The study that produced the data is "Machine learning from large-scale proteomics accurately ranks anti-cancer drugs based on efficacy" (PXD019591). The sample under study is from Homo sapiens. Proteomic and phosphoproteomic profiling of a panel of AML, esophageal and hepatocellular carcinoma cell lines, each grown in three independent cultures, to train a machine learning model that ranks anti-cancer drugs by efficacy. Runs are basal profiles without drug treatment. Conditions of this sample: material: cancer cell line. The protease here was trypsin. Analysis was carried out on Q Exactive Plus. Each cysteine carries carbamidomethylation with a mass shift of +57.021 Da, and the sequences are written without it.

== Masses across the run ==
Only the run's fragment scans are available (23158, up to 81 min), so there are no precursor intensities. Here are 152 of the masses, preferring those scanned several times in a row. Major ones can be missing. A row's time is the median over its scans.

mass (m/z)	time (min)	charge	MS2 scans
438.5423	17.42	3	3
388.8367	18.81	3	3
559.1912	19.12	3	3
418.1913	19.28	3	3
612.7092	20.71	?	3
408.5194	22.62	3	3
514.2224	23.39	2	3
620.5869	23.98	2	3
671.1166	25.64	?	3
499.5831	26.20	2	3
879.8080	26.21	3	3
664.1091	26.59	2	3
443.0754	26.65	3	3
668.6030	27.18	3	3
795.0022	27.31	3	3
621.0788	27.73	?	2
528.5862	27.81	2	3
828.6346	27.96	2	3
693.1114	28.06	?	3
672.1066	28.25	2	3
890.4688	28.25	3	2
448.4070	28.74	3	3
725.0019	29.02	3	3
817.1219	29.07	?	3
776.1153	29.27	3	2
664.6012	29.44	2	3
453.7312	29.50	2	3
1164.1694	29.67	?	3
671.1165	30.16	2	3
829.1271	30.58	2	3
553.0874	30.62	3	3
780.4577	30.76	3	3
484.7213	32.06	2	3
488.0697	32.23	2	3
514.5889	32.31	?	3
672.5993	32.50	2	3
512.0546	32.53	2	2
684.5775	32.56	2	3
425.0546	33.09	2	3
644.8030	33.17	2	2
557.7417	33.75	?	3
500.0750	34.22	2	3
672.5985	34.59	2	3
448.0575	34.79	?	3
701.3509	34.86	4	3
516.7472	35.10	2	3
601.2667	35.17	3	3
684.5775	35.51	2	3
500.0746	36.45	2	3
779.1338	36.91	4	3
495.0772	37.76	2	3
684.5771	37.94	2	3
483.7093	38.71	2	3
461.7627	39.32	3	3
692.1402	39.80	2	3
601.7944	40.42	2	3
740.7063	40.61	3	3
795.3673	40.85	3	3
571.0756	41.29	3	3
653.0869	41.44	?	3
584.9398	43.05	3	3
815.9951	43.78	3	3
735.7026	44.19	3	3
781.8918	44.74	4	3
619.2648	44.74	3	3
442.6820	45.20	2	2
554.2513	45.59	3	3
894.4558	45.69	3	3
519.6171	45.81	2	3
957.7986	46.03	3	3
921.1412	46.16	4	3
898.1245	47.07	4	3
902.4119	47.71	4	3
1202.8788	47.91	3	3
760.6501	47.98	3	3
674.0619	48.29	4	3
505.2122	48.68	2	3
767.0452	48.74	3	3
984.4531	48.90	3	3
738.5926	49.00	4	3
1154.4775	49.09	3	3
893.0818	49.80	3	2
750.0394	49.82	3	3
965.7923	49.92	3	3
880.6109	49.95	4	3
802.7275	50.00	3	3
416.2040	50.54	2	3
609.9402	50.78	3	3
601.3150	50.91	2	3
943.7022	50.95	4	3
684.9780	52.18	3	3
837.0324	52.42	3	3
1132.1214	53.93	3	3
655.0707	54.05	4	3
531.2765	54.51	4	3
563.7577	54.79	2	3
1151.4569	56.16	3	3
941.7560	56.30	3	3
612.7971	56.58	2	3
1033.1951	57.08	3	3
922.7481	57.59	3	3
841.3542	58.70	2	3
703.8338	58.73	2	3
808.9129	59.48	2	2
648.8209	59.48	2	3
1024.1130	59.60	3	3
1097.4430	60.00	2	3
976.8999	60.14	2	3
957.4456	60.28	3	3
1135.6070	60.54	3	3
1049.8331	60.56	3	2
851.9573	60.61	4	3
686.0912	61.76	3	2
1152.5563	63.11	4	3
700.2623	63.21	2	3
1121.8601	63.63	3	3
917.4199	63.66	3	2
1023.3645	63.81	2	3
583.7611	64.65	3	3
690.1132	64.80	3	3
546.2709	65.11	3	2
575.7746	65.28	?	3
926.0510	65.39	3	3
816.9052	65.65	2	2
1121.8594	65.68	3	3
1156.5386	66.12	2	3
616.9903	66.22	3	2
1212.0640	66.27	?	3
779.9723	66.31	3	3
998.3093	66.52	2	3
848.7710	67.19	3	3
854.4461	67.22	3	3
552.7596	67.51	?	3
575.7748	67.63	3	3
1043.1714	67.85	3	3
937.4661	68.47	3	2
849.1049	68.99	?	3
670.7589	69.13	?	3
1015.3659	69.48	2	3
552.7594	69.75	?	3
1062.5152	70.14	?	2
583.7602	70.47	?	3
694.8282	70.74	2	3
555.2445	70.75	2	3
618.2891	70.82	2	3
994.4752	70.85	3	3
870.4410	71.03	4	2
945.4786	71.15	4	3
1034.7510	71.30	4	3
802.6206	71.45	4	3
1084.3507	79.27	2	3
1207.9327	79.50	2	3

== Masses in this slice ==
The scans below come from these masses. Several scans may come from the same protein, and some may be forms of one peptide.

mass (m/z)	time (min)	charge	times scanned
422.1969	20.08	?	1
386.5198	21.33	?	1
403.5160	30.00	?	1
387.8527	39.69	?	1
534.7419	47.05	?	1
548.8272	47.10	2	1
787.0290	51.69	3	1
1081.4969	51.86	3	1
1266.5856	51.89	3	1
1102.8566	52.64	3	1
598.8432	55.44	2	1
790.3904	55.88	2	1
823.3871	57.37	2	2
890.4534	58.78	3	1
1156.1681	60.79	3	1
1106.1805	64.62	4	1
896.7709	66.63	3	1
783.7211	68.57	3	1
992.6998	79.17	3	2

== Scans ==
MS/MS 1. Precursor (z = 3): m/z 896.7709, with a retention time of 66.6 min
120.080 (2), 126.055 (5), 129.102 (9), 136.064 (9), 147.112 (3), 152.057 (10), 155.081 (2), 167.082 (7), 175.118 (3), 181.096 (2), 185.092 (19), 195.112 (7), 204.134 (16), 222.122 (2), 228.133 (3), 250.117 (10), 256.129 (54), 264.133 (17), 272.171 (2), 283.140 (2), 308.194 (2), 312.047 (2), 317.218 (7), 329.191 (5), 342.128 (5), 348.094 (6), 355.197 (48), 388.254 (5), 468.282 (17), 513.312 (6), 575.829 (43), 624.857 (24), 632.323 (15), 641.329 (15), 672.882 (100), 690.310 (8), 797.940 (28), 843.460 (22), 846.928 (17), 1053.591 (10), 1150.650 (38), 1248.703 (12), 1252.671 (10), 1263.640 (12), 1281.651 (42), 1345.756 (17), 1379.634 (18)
Suggested sequence: [+42.0106]-AAAVLSGPSAGSAAGVPGGTGGLS[+79.9663]AVSSGPR
Confidence: possible
Could also be: [+42.0106]-AAAVLSGPSAGSAAGVPGGTGGLSAVS[+79.9663]SGPR, unlikely; [+42.0106]-AAAVLSGPSAGSAAGVPGGTGGLSAVSS[+79.9663]GPR, unlikely
Protein: Proline-, glutamic acid- and leucine-rich protein 1 (PELP1, Q8IZL8)
Annotation, assuming the first:
175.118  y1
272.171  y2
329.191  y3
1379.634  y15
690.310  y15++
185.092  b2
256.129  b3
355.197  b4
468.282  b5
1281.651  y15-H3PO4
641.329  y15-H3PO4++
167.082  b2-H2O
228.133  a3

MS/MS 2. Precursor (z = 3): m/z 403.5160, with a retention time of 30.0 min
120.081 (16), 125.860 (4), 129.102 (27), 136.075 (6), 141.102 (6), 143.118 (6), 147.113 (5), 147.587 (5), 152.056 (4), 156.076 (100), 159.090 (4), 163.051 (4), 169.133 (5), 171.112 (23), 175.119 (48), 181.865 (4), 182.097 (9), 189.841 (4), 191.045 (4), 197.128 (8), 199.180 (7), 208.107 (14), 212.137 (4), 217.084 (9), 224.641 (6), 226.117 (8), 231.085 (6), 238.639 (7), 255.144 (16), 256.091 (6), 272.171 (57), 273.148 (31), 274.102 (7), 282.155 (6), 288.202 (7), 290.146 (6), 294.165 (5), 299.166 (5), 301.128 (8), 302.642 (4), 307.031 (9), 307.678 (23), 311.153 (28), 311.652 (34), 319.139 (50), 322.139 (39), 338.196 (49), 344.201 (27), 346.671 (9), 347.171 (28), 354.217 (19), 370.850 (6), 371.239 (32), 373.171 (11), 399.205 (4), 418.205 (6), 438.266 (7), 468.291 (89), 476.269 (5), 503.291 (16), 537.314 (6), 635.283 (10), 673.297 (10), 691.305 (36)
Suggested sequence: HRS[+79.9663]LS[+79.9663]PVPR
Confidence: confident
Protein: BCLAF1 and THRAP3 family member 3 (BCLAF3, A2AJT9)
Annotation:
175.119  y1
272.171  y2
371.239  y3
468.291  y4
635.283  y5
294.165  b2
147.587  b2++
231.085  b3++
255.144  y2-NH3
537.314  y5-H3PO4
182.097  b3-H3PO4++
476.269  b4-H3PO4
238.639  b4-H3PO4++
322.139  b5-H3PO4++

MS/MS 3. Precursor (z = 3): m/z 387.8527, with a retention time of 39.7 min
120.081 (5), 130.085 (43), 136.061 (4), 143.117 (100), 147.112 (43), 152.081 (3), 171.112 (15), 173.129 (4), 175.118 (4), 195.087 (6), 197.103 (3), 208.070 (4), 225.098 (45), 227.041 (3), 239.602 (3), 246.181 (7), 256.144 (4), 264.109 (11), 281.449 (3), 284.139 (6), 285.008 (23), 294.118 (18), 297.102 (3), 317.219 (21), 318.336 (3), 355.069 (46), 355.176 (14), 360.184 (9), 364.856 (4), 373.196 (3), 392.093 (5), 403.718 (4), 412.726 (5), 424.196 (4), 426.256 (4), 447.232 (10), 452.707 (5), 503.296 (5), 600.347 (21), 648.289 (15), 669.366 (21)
Suggested sequence: GLSHS[+79.9663]PWAVK
Confidence: confident
Protein: Lymphokine-activated killer T-cell-originated protein kinase (PBK, Q96KB5)
Annotation:
147.112  y1
246.181  y2
317.219  y3
503.296  y4
600.347  y5
452.707  y7++
171.112  b2
130.085  y1-NH3
669.366  y6-H3PO4
403.718  y7-H3PO4++
447.232  y8-H3PO4++
143.117  a2
197.103  internal-SH-CO
225.098  internal-SH
256.144  internal-PW-CO
284.139  internal-PW
355.176  internal-PWA
392.093  internal-SHS[+79.9663]

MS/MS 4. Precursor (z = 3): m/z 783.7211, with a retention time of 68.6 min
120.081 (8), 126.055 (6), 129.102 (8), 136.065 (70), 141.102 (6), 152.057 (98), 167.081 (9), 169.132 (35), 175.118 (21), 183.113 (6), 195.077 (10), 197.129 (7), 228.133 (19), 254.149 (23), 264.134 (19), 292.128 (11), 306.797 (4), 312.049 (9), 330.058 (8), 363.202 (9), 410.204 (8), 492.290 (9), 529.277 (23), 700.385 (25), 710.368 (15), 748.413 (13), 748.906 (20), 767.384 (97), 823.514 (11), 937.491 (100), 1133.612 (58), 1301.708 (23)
Suggested sequence: GAVYQAPS[+79.9663]PPPAPVGLGSMAVFR
Confidence: likely
Could also be: GAVY[+79.9663]QAPSPPPAPVGLGSMAVFR, unlikely
Protein: Isoform 2 of Bifunctional coenzyme A synthase (COASY, Q13057-2)
Annotation, assuming the first:
175.118  y1
492.290  y4
710.368  y6
767.384  y7
937.491  y9
1133.612  y11
1301.708  y13
748.413  y15++
228.133  b3
169.132  internal-PV-CO
197.129  internal-PV
254.149  internal-PVG
264.134  internal-YQ-CO
292.128  internal-YQ
363.202  internal-PPPA
120.081  F immonium

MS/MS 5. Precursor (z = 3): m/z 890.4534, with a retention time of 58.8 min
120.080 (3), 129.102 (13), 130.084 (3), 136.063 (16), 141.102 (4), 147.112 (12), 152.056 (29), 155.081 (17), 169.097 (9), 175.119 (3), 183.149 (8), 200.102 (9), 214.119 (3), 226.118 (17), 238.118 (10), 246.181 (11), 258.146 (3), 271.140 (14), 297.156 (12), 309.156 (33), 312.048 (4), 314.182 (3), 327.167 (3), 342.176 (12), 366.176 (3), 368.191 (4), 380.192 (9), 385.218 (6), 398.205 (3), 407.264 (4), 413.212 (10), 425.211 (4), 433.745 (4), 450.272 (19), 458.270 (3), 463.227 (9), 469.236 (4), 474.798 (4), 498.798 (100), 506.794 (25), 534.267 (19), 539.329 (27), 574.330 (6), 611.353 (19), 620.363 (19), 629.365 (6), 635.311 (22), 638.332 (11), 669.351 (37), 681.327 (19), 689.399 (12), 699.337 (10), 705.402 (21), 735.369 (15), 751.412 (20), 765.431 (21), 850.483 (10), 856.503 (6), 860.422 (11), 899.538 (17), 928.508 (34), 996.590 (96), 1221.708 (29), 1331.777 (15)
Suggested sequence: GAAAAATGQP[+15.9949]GT[+79.9663]APAGTPGAPPLAGMAIVK selected as M+1
Confidence: likely
Could also be: GAAAAATGQPGT[+79.9663]AP[+15.9949]AGTPGAPPLAGMAIVK selected as M+1, unlikely
Protein: Transcription intermediary factor 1-beta (TRIM28, Q13263)
Annotation, assuming the first:
147.112  y1
246.181  y2
689.399  y7
899.538  y9
450.272  y9++
996.590  y10
498.798  y10++
1221.708  y13
611.353  y13++
200.102  b3
271.140  b4
342.176  b5
413.212  b6
699.337  b9
129.102  y1-H2O
130.084  y1-NH3
765.431  y17-H2O++
681.327  b9-H2O
314.182  a5
385.218  a6
141.102  internal-AP-CO
155.081  internal-PG
169.097  internal-AP
214.119  internal-AAA
226.118  internal-PAG
297.156  internal-APAG
327.167  internal-PAGT

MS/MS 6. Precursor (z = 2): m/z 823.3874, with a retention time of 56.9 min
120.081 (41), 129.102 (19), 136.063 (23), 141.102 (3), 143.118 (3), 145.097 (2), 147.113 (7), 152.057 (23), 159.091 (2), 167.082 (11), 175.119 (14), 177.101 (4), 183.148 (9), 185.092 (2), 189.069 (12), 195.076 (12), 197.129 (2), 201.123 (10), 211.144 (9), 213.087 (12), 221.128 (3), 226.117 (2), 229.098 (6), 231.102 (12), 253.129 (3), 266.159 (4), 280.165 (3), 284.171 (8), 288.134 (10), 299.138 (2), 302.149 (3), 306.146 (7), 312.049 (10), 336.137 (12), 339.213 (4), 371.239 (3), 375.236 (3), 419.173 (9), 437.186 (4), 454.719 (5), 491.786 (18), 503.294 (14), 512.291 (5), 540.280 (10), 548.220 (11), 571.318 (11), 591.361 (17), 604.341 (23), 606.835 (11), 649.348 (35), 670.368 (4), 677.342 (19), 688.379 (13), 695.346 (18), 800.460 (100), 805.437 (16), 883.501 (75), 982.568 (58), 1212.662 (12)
Suggested sequence: MGFTEVT[+79.9663]PVTGASLR
Confidence: confident
Protein: Double-stranded RNA-specific adenosine deaminase (ADAR, P55265)
Annotation:
175.119  y1
375.236  y3
503.294  y5
604.341  y6
800.460  y8
189.069  b2
336.137  b3
437.186  b4
883.501  y9-H3PO4
982.568  y10-H3PO4
491.786  y10-H3PO4++
1212.662  y12-H3PO4
606.835  y12-H3PO4++
419.173  b4-H2O
548.220  b5-H2O
197.129  internal-PV
201.123  internal-VT
288.134  internal-GFT-H2O
306.146  internal-GFT
120.081  F immonium

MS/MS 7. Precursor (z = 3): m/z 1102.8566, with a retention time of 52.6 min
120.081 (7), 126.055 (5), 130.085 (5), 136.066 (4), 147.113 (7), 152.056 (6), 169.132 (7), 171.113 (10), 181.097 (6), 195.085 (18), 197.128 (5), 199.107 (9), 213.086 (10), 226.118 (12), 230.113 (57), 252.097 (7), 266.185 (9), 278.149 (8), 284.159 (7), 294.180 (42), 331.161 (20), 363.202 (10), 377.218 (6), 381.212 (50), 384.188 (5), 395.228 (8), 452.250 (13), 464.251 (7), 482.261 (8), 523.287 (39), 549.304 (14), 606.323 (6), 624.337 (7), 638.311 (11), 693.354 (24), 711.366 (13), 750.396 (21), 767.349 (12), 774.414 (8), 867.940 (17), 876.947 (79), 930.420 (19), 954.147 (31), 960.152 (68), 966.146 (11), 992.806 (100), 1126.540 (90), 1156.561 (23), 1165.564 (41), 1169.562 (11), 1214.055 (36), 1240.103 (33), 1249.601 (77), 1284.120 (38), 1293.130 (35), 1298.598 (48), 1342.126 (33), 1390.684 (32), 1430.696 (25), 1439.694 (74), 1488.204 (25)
Suggested sequence: TQTPPVSPAPQPTEERLPSS[+79.9663]PVYEDAASFK
Confidence: likely
Could also be: TQTPPVSPAPQPTEERLPS[+79.9663]SPVYEDAASFK, unlikely; TQTPPVSPAPQPT[+79.9663]EERLPSSPVYEDAASFK, unlikely
Protein: Src substrate cortactin (CTTN, Q14247)
Annotation, assuming the first:
147.113  y1
294.180  y2
381.212  y3
452.250  y4
523.287  y5
638.311  y6
767.349  y7
930.420  y8
1126.540  y10
1298.598  y23++
1342.126  y24++
992.806  y27+++
230.113  b2
331.161  b3
624.337  b6
711.366  b7
130.085  y1-NH3
363.202  y3-H2O
1165.564  y21-H3PO4++
1249.601  y23-H3PO4++
1293.130  y24-H3PO4++
213.086  b2-NH3
606.323  b6-H2O
693.354  b7-H2O
169.132  internal-PV-CO
171.113  internal-TP-CO
181.097  internal-TP-H2O
197.128  internal-PV
199.107  internal-TP
226.118  internal-PQ
284.159  internal-PVS
395.228  internal-TPPV
549.304  internal-PPVSPA
120.081  F immonium

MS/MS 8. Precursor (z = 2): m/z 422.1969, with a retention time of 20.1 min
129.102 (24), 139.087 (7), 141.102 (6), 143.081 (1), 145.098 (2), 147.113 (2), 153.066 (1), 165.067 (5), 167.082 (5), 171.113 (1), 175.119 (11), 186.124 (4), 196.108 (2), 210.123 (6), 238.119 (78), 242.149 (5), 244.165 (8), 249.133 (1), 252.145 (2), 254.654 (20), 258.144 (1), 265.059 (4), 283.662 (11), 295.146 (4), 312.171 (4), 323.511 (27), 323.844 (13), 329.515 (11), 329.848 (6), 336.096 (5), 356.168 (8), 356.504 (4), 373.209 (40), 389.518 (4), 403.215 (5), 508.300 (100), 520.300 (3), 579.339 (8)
Suggested sequence: S[+79.9663]PAPVHR
Confidence: likely
Protein: Eukaryotic translation initiation factor 4E transporter (EIF4ENIF1, Q9NRA8), if the peptide is right
Annotation:
175.119  y1
508.300  y4
254.654  y4++
579.339  y5
265.059  b2
336.096  b3
167.082  b2-H3PO4
238.119  b3-H3PO4
373.209  prec-H3PO4++

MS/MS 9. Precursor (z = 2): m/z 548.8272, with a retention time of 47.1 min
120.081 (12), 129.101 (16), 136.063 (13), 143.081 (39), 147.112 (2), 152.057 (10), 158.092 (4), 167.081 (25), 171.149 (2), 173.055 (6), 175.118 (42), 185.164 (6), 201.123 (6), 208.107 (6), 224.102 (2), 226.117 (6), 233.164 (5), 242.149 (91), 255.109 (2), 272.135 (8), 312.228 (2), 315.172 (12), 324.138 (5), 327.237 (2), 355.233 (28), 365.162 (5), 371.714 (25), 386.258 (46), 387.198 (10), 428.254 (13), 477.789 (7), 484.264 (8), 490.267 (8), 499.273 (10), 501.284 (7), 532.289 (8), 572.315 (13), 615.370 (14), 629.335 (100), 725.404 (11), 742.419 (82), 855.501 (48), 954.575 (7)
Suggested sequence: no confident match

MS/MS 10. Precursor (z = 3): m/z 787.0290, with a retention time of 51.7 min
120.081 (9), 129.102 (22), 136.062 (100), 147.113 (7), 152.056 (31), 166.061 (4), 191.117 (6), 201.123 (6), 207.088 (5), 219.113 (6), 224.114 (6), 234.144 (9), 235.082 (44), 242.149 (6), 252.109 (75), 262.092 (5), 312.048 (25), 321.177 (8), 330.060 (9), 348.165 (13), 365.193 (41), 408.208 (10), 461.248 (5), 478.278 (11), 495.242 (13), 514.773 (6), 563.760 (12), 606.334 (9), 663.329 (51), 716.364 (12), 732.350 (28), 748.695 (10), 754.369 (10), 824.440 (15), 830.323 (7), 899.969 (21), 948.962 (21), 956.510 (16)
Suggested sequence: NHLLQFALES[+79.9663]PAKS[+79.9663]PASSSSK
Confidence: confident
Protein: E3 ubiquitin-protein ligase RAD18 (RAD18, Q9NS91)
Annotation:
147.113  y1
234.144  y2
321.177  y3
408.208  y4
495.242  y5
663.329  y7
830.323  y8
563.760  y11++
252.109  b2
365.193  b3
478.278  b4
606.334  b5
824.440  b7
129.102  y1-H2O
732.350  y8-H3PO4
514.773  y11-H3PO4++
948.962  y18-H3PO4++
235.082  b2-NH3
348.165  b3-NH3
461.248  b4-NH3
224.114  a2
754.369  prec-H3PO4+++
191.117  internal-FA-CO
219.113  internal-FA
242.149  internal-LQ
120.081  F immonium

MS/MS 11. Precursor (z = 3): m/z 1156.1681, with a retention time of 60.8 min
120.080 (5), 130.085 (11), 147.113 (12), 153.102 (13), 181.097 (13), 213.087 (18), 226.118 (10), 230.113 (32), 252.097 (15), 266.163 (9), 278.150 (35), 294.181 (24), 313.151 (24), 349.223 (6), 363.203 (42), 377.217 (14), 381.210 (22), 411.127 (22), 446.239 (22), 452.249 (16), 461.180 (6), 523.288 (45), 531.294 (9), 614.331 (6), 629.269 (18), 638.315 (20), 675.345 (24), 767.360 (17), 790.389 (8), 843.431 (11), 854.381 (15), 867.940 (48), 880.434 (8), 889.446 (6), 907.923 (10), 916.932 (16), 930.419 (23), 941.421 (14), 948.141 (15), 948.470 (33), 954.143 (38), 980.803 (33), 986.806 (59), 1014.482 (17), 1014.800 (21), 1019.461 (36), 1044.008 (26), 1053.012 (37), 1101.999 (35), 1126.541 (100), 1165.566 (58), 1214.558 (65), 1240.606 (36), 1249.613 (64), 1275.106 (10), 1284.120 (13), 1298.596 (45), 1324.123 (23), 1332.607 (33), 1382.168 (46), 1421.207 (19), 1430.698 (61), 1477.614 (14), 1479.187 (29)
Suggested sequence: TQT[+79.9663]PPVS[+79.9663]PAPQPTEERLPSS[+79.9663]PVYEDAASFK
Confidence: probable
Could also be: TQT[+79.9663]PPVS[+79.9663]PAPQPTEERLPS[+79.9663]SPVYEDAASFK, unlikely
Protein: Src substrate cortactin (CTTN, Q14247)
Annotation, assuming the first:
147.113  y1
294.181  y2
381.210  y3
452.249  y4
523.288  y5
638.315  y6
767.360  y7
930.419  y8
1126.541  y10
1477.614  y13
1101.999  y19++
1214.558  y21++
1298.596  y23++
1019.461  y27+++
230.113  b2
411.127  b3
130.085  y1-NH3
363.203  y3-H2O
889.446  y16-H3PO4++
1053.012  y19-H3PO4++
1165.566  y21-H3PO4++
1249.613  y23-H3PO4++
213.087  b2-NH3
313.151  b3-H3PO4
941.421  b9-H3PO4
226.118  internal-PQ
461.180  internal-PPVS[+79.9663]
629.269  internal-PPVS[+79.9663]PA
120.080  F immonium

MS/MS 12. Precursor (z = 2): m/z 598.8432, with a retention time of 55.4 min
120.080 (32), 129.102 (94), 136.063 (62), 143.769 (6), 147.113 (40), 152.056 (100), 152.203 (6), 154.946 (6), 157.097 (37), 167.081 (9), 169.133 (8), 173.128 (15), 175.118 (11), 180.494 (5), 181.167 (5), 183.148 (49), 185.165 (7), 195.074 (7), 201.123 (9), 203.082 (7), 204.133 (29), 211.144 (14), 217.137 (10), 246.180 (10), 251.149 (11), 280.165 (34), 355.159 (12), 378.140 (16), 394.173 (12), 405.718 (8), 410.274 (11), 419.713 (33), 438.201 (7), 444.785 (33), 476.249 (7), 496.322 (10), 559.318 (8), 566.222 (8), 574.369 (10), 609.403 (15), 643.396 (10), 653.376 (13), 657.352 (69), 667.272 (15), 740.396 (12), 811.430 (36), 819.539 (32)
Suggested sequence: PLS[+79.9663]PILHIVK
Confidence: confident
Protein: Protein transport protein Sec24B (SEC24B, O95487)
Annotation:
147.113  y1
246.180  y2
496.322  y4
609.403  y5
819.539  y7
410.274  y7++
211.144  b2
378.140  b3
419.713  b7++
476.249  b8++
129.102  y1-H2O
444.785  y8-H3PO4++
280.165  b3-H3PO4
183.148  a2
574.369  internal-PILHI

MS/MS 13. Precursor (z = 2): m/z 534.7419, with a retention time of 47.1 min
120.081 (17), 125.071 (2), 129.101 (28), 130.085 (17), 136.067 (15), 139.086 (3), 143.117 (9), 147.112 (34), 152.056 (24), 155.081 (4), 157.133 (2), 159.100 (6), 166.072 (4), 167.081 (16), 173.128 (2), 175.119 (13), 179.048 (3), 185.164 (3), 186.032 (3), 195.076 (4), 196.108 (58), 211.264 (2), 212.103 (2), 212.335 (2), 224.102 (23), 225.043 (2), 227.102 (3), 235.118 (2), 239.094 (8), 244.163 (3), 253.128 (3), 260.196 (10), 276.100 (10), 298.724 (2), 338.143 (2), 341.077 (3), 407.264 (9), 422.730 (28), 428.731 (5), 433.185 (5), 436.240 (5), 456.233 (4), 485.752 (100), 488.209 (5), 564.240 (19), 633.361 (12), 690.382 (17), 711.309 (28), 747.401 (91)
Suggested sequence: GS[+79.9663]PGGPEFLK
Confidence: confident
Protein: FLYWCH-type zinc finger-containing protein 1 (FLYWCH1, Q4VC44)
Annotation:
147.112  y1
260.196  y2
407.264  y3
633.361  y5
690.382  y6
747.401  y7
422.730  y8++
129.101  y1-H2O
130.085  y1-NH3
224.102  b3-H3PO4
338.143  b5-H3PO4
564.240  b7-H3PO4
711.309  b8-H3PO4
485.752  prec-H3PO4++
155.081  internal-PG
212.103  internal-PGG
227.102  internal-PE
120.081  F immonium

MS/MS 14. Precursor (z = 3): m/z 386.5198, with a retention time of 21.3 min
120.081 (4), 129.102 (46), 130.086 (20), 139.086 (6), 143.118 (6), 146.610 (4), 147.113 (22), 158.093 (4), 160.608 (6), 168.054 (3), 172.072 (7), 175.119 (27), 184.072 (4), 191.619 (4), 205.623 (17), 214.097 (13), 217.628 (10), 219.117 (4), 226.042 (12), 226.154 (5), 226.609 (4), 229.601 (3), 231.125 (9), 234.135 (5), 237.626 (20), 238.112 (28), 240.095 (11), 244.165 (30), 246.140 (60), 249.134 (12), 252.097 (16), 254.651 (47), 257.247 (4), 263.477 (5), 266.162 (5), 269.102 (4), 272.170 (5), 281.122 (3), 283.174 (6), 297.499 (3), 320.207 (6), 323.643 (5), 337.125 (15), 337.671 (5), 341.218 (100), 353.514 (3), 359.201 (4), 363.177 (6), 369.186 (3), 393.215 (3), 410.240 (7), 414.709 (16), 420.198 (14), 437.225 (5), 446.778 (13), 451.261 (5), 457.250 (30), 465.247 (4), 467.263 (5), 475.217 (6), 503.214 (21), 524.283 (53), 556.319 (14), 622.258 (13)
Suggested sequence: KHNGVGGS[+79.9663]PPK
Confidence: confident
Protein: Paired amphipathic helix protein Sin3a (SIN3A, Q96ST3)
Annotation:
147.113  y1
244.165  y2
341.218  y3
622.258  y6
266.162  b2
437.225  b4
219.117  b4++
129.102  y1-H2O
130.086  y1-NH3
226.154  y2-H2O
410.240  y4-H3PO4
205.623  y4-H3PO4++
467.263  y5-H3PO4
234.135  y5-H3PO4++
524.283  y6-H3PO4
249.134  b2-NH3
363.177  b3-NH3
420.198  b4-NH3

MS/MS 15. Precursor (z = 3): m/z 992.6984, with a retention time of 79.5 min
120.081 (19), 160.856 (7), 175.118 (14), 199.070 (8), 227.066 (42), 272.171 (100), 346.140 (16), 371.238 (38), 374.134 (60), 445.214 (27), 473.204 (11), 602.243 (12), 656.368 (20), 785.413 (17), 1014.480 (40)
Suggested sequence: [+42.0106]-S[+79.9663]DFVESEAEESEEEY[+79.9663]NDEGEVVPR
Confidence: unlikely
Could also be: [+42.0106]-S[+79.9663]DFVES[+79.9663]EAEESEEEYNDEGEVVPR, unlikely; [+42.0106]-S[+79.9663]DFVESEAEES[+79.9663]EEEYNDEGEVVPR, unlikely
Protein: Transcription elongation factor SPT6 (SUPT6H, Q7KZ85)
Annotation, assuming the first:
175.118  y1
272.171  y2
371.238  y3
656.368  y6
785.413  y7
1014.480  y9
227.066  b2-H3PO4
374.134  b3-H3PO4
473.204  b4-H3PO4
602.243  b5-H3PO4
120.081  F immonium

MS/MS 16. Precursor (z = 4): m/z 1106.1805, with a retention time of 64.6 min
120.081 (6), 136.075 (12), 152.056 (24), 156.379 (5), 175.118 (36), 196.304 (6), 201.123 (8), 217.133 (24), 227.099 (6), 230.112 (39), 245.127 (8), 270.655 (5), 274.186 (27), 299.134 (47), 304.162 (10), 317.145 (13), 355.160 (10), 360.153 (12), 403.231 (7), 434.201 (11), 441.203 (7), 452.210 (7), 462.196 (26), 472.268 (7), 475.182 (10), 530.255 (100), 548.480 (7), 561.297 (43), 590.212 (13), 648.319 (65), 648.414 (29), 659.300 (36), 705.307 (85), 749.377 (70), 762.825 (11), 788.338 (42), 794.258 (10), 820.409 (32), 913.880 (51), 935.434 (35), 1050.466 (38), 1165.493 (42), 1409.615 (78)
Suggested sequence: TQSYPTDWS[+79.9663]DDESNNPFSSTDANGDSNPFDDDATSGTEVR
Confidence: unlikely
Could also be: TQSYPTDWSDDES[+79.9663]NNPFSSTDANGDSNPFDDDATSGTEVR, unlikely; TQSYPTDWSDDESNNPFS[+79.9663]STDANGDSNPFDDDATSGTEVR, unlikely; TQSYPTDWSDDESNNPFSS[+79.9663]TDANGDSNPFDDDATSGTEVR, unlikely
Protein: Protein kinase C and casein kinase substrate in neurons protein 2 (PACSIN2, Q9UNF0), if the peptide is right
Annotation, assuming the first:
175.118  y1
274.186  y2
403.231  y3
561.297  y5
749.377  y7
820.409  y8
935.434  y9
1050.466  y10
1165.493  y11
1409.615  y13
705.307  y13++
230.112  b2
317.145  b3
299.134  b3-H2O
462.196  b4-H2O
217.133  internal-PF-CO
245.127  internal-PF
360.153  internal-PFD
475.182  internal-PFDD
120.081  F immonium
136.075  Y immonium

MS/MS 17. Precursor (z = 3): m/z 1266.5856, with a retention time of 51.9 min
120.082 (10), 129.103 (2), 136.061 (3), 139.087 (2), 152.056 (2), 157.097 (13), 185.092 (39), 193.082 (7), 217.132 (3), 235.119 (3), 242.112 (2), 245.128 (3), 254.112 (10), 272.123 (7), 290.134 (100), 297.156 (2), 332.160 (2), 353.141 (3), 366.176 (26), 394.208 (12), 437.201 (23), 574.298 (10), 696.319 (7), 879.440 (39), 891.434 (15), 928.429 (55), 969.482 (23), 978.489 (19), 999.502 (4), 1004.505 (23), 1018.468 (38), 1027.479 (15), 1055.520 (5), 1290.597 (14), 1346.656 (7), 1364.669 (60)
Suggested sequence: VEHPNGTGVLGPHS[+79.9663]PPAQPTPGPPDNTLQETGTFPSS
Confidence: probable
Protein: tRNA (uracil-5-)-methyltransferase homolog A (TRMT2A, Q8IZ69)
Annotation:
193.082  y2
290.134  y3
437.201  y4
696.319  y7
366.176  b3
891.434  b9
1004.505  b10
928.429  b18++
1027.479  b20++
272.123  y3-H2O
1364.669  b14-H3PO4
879.440  b18-H3PO4++
978.489  b20-H3PO4++
1018.468  b20-H2O++
1055.520  b22-H3PO4++
129.103  internal-GV-CO
157.097  internal-GV
185.092  internal-PS
217.132  internal-FP-CO
235.119  internal-HP
245.128  internal-FP
297.156  internal-PAQ
332.160  internal-FPS
394.208  internal-PPAQ
120.082  F immonium

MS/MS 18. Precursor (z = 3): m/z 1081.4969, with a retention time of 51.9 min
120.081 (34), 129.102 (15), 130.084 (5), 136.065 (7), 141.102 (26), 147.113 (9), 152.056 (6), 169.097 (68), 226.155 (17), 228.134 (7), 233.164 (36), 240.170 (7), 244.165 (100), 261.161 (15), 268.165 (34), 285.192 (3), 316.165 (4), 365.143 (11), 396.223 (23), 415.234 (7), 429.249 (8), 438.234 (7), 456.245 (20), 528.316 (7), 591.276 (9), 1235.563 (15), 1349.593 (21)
Suggested sequence: FLPAVQSSSFASSTHCQTLQNNITS[+79.9663]PDPK
Confidence: possible
Could also be: FLPAVQSSSFASSTHCQTLQNNIT[+79.9663]SPDPK, unlikely
Protein: Glutamine and serine-rich protein 1 (QSER1, Q2KHR3), if the peptide is right
Annotation, assuming the first:
147.113  y1
244.165  y2
456.245  y4
261.161  b2
429.249  b4
528.316  b5
129.102  y1-H2O
130.084  y1-NH3
226.155  y2-H2O
438.234  y4-H2O
233.164  a2
141.102  internal-PA-CO
169.097  internal-PA
228.134  internal-VQ
268.165  internal-PAV
396.223  internal-PAVQ
120.081  F immonium

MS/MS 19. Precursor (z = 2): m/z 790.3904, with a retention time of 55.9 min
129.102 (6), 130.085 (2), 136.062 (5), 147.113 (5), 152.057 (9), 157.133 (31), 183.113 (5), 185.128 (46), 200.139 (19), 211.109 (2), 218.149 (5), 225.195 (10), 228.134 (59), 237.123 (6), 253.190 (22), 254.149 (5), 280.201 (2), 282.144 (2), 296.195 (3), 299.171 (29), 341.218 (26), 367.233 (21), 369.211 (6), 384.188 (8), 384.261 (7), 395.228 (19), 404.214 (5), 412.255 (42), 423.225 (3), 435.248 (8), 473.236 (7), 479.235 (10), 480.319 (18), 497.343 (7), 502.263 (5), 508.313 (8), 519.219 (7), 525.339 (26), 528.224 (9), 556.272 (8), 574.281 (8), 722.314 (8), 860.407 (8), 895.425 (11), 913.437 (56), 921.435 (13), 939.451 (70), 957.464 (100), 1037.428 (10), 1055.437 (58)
Suggested sequence: ALLNLPGTQTS[+79.9663]GEAK
Confidence: probable
Could also be: ALLNLPGTQT[+79.9663]SGEAK, unlikely
Protein: Target of EGR1 protein 1 (TOE1, Q96GM8)
Annotation, assuming the first:
147.113  y1
218.149  y2
404.214  y4
1055.437  y10
528.224  y10++
185.128  b2
412.255  b4
525.339  b5
129.102  y1-H2O
130.085  y1-NH3
200.139  y2-H2O
473.236  y5-H3PO4
574.281  y6-H3PO4
860.407  y9-H3PO4
957.464  y10-H3PO4
1037.428  y10-H2O
479.235  y10-H3PO4++
519.219  y10-H2O++
280.201  b3-H2O
395.228  b4-NH3
508.313  b5-NH3
157.133  a2
384.261  a4
497.343  a5
228.134  internal-LN
341.218  internal-LLN
369.211  internal-LPGT
384.188  internal-PGTQ

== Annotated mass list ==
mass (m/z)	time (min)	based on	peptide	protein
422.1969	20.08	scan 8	S[+79.9663]PAPVHR (uncertain)	EIF4ENIF1, if the peptide is right
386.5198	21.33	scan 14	KHNGVGGS[+79.9663]PPK	SIN3A
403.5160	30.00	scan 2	HRS[+79.9663]LS[+79.9663]PVPR	BCLAF3
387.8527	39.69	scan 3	GLSHS[+79.9663]PWAVK	PBK
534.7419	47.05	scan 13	GS[+79.9663]PGGPEFLK	FLYWCH1
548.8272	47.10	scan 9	no label	-
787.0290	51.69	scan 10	NHLLQFALES[+79.9663]PAKS[+79.9663]PASSSSK	RAD18
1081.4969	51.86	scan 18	FLPAVQSSSFASSTHCQTLQNNITS[+79.9663]PDPK (only a guess)	QSER1, if the peptide is right
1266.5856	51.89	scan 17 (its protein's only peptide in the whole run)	VEHPNGTGVLGPHS[+79.9663]PPAQPTPGPPDNTLQETGTFPSS	TRMT2A (rests on one peptide)
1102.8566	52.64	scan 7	TQTPPVSPAPQPTEERLPSS[+79.9663]PVYEDAASFK (site uncertain)	CTTN
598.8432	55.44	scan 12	PLS[+79.9663]PILHIVK	SEC24B
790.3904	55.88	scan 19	ALLNLPGTQTS[+79.9663]GEAK (site uncertain)	TOE1
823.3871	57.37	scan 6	MGFTEVT[+79.9663]PVTGASLR	ADAR
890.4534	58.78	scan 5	GAAAAATGQP[+15.9949]GT[+79.9663]APAGTPGAPPLAGMAIVK selected as M+1 (site uncertain)	TRIM28
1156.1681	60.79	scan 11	TQT[+79.9663]PPVS[+79.9663]PAPQPTEERLPSS[+79.9663]PVYEDAASFK (site uncertain)	CTTN
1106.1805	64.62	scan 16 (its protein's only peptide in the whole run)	TQSYPTDWS[+79.9663]DDESNNPFSSTDANGDSNPFDDDATSGTEVR (only a guess)	PACSIN2, if the peptide is right (rests on one peptide)
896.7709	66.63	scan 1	[+42.0106]-AAAVLSGPSAGSAAGVPGGTGGLS[+79.9663]AVSSGPR (site uncertain)	PELP1
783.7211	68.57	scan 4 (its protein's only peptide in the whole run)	GAVYQAPS[+79.9663]PPPAPVGLGSMAVFR (site uncertain)	COASY (rests on one peptide)
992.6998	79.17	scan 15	[+42.0106]-S[+79.9663]DFVESEAEESEEEY[+79.9663]NDEGEVVPR (site uncertain)	SUPT6H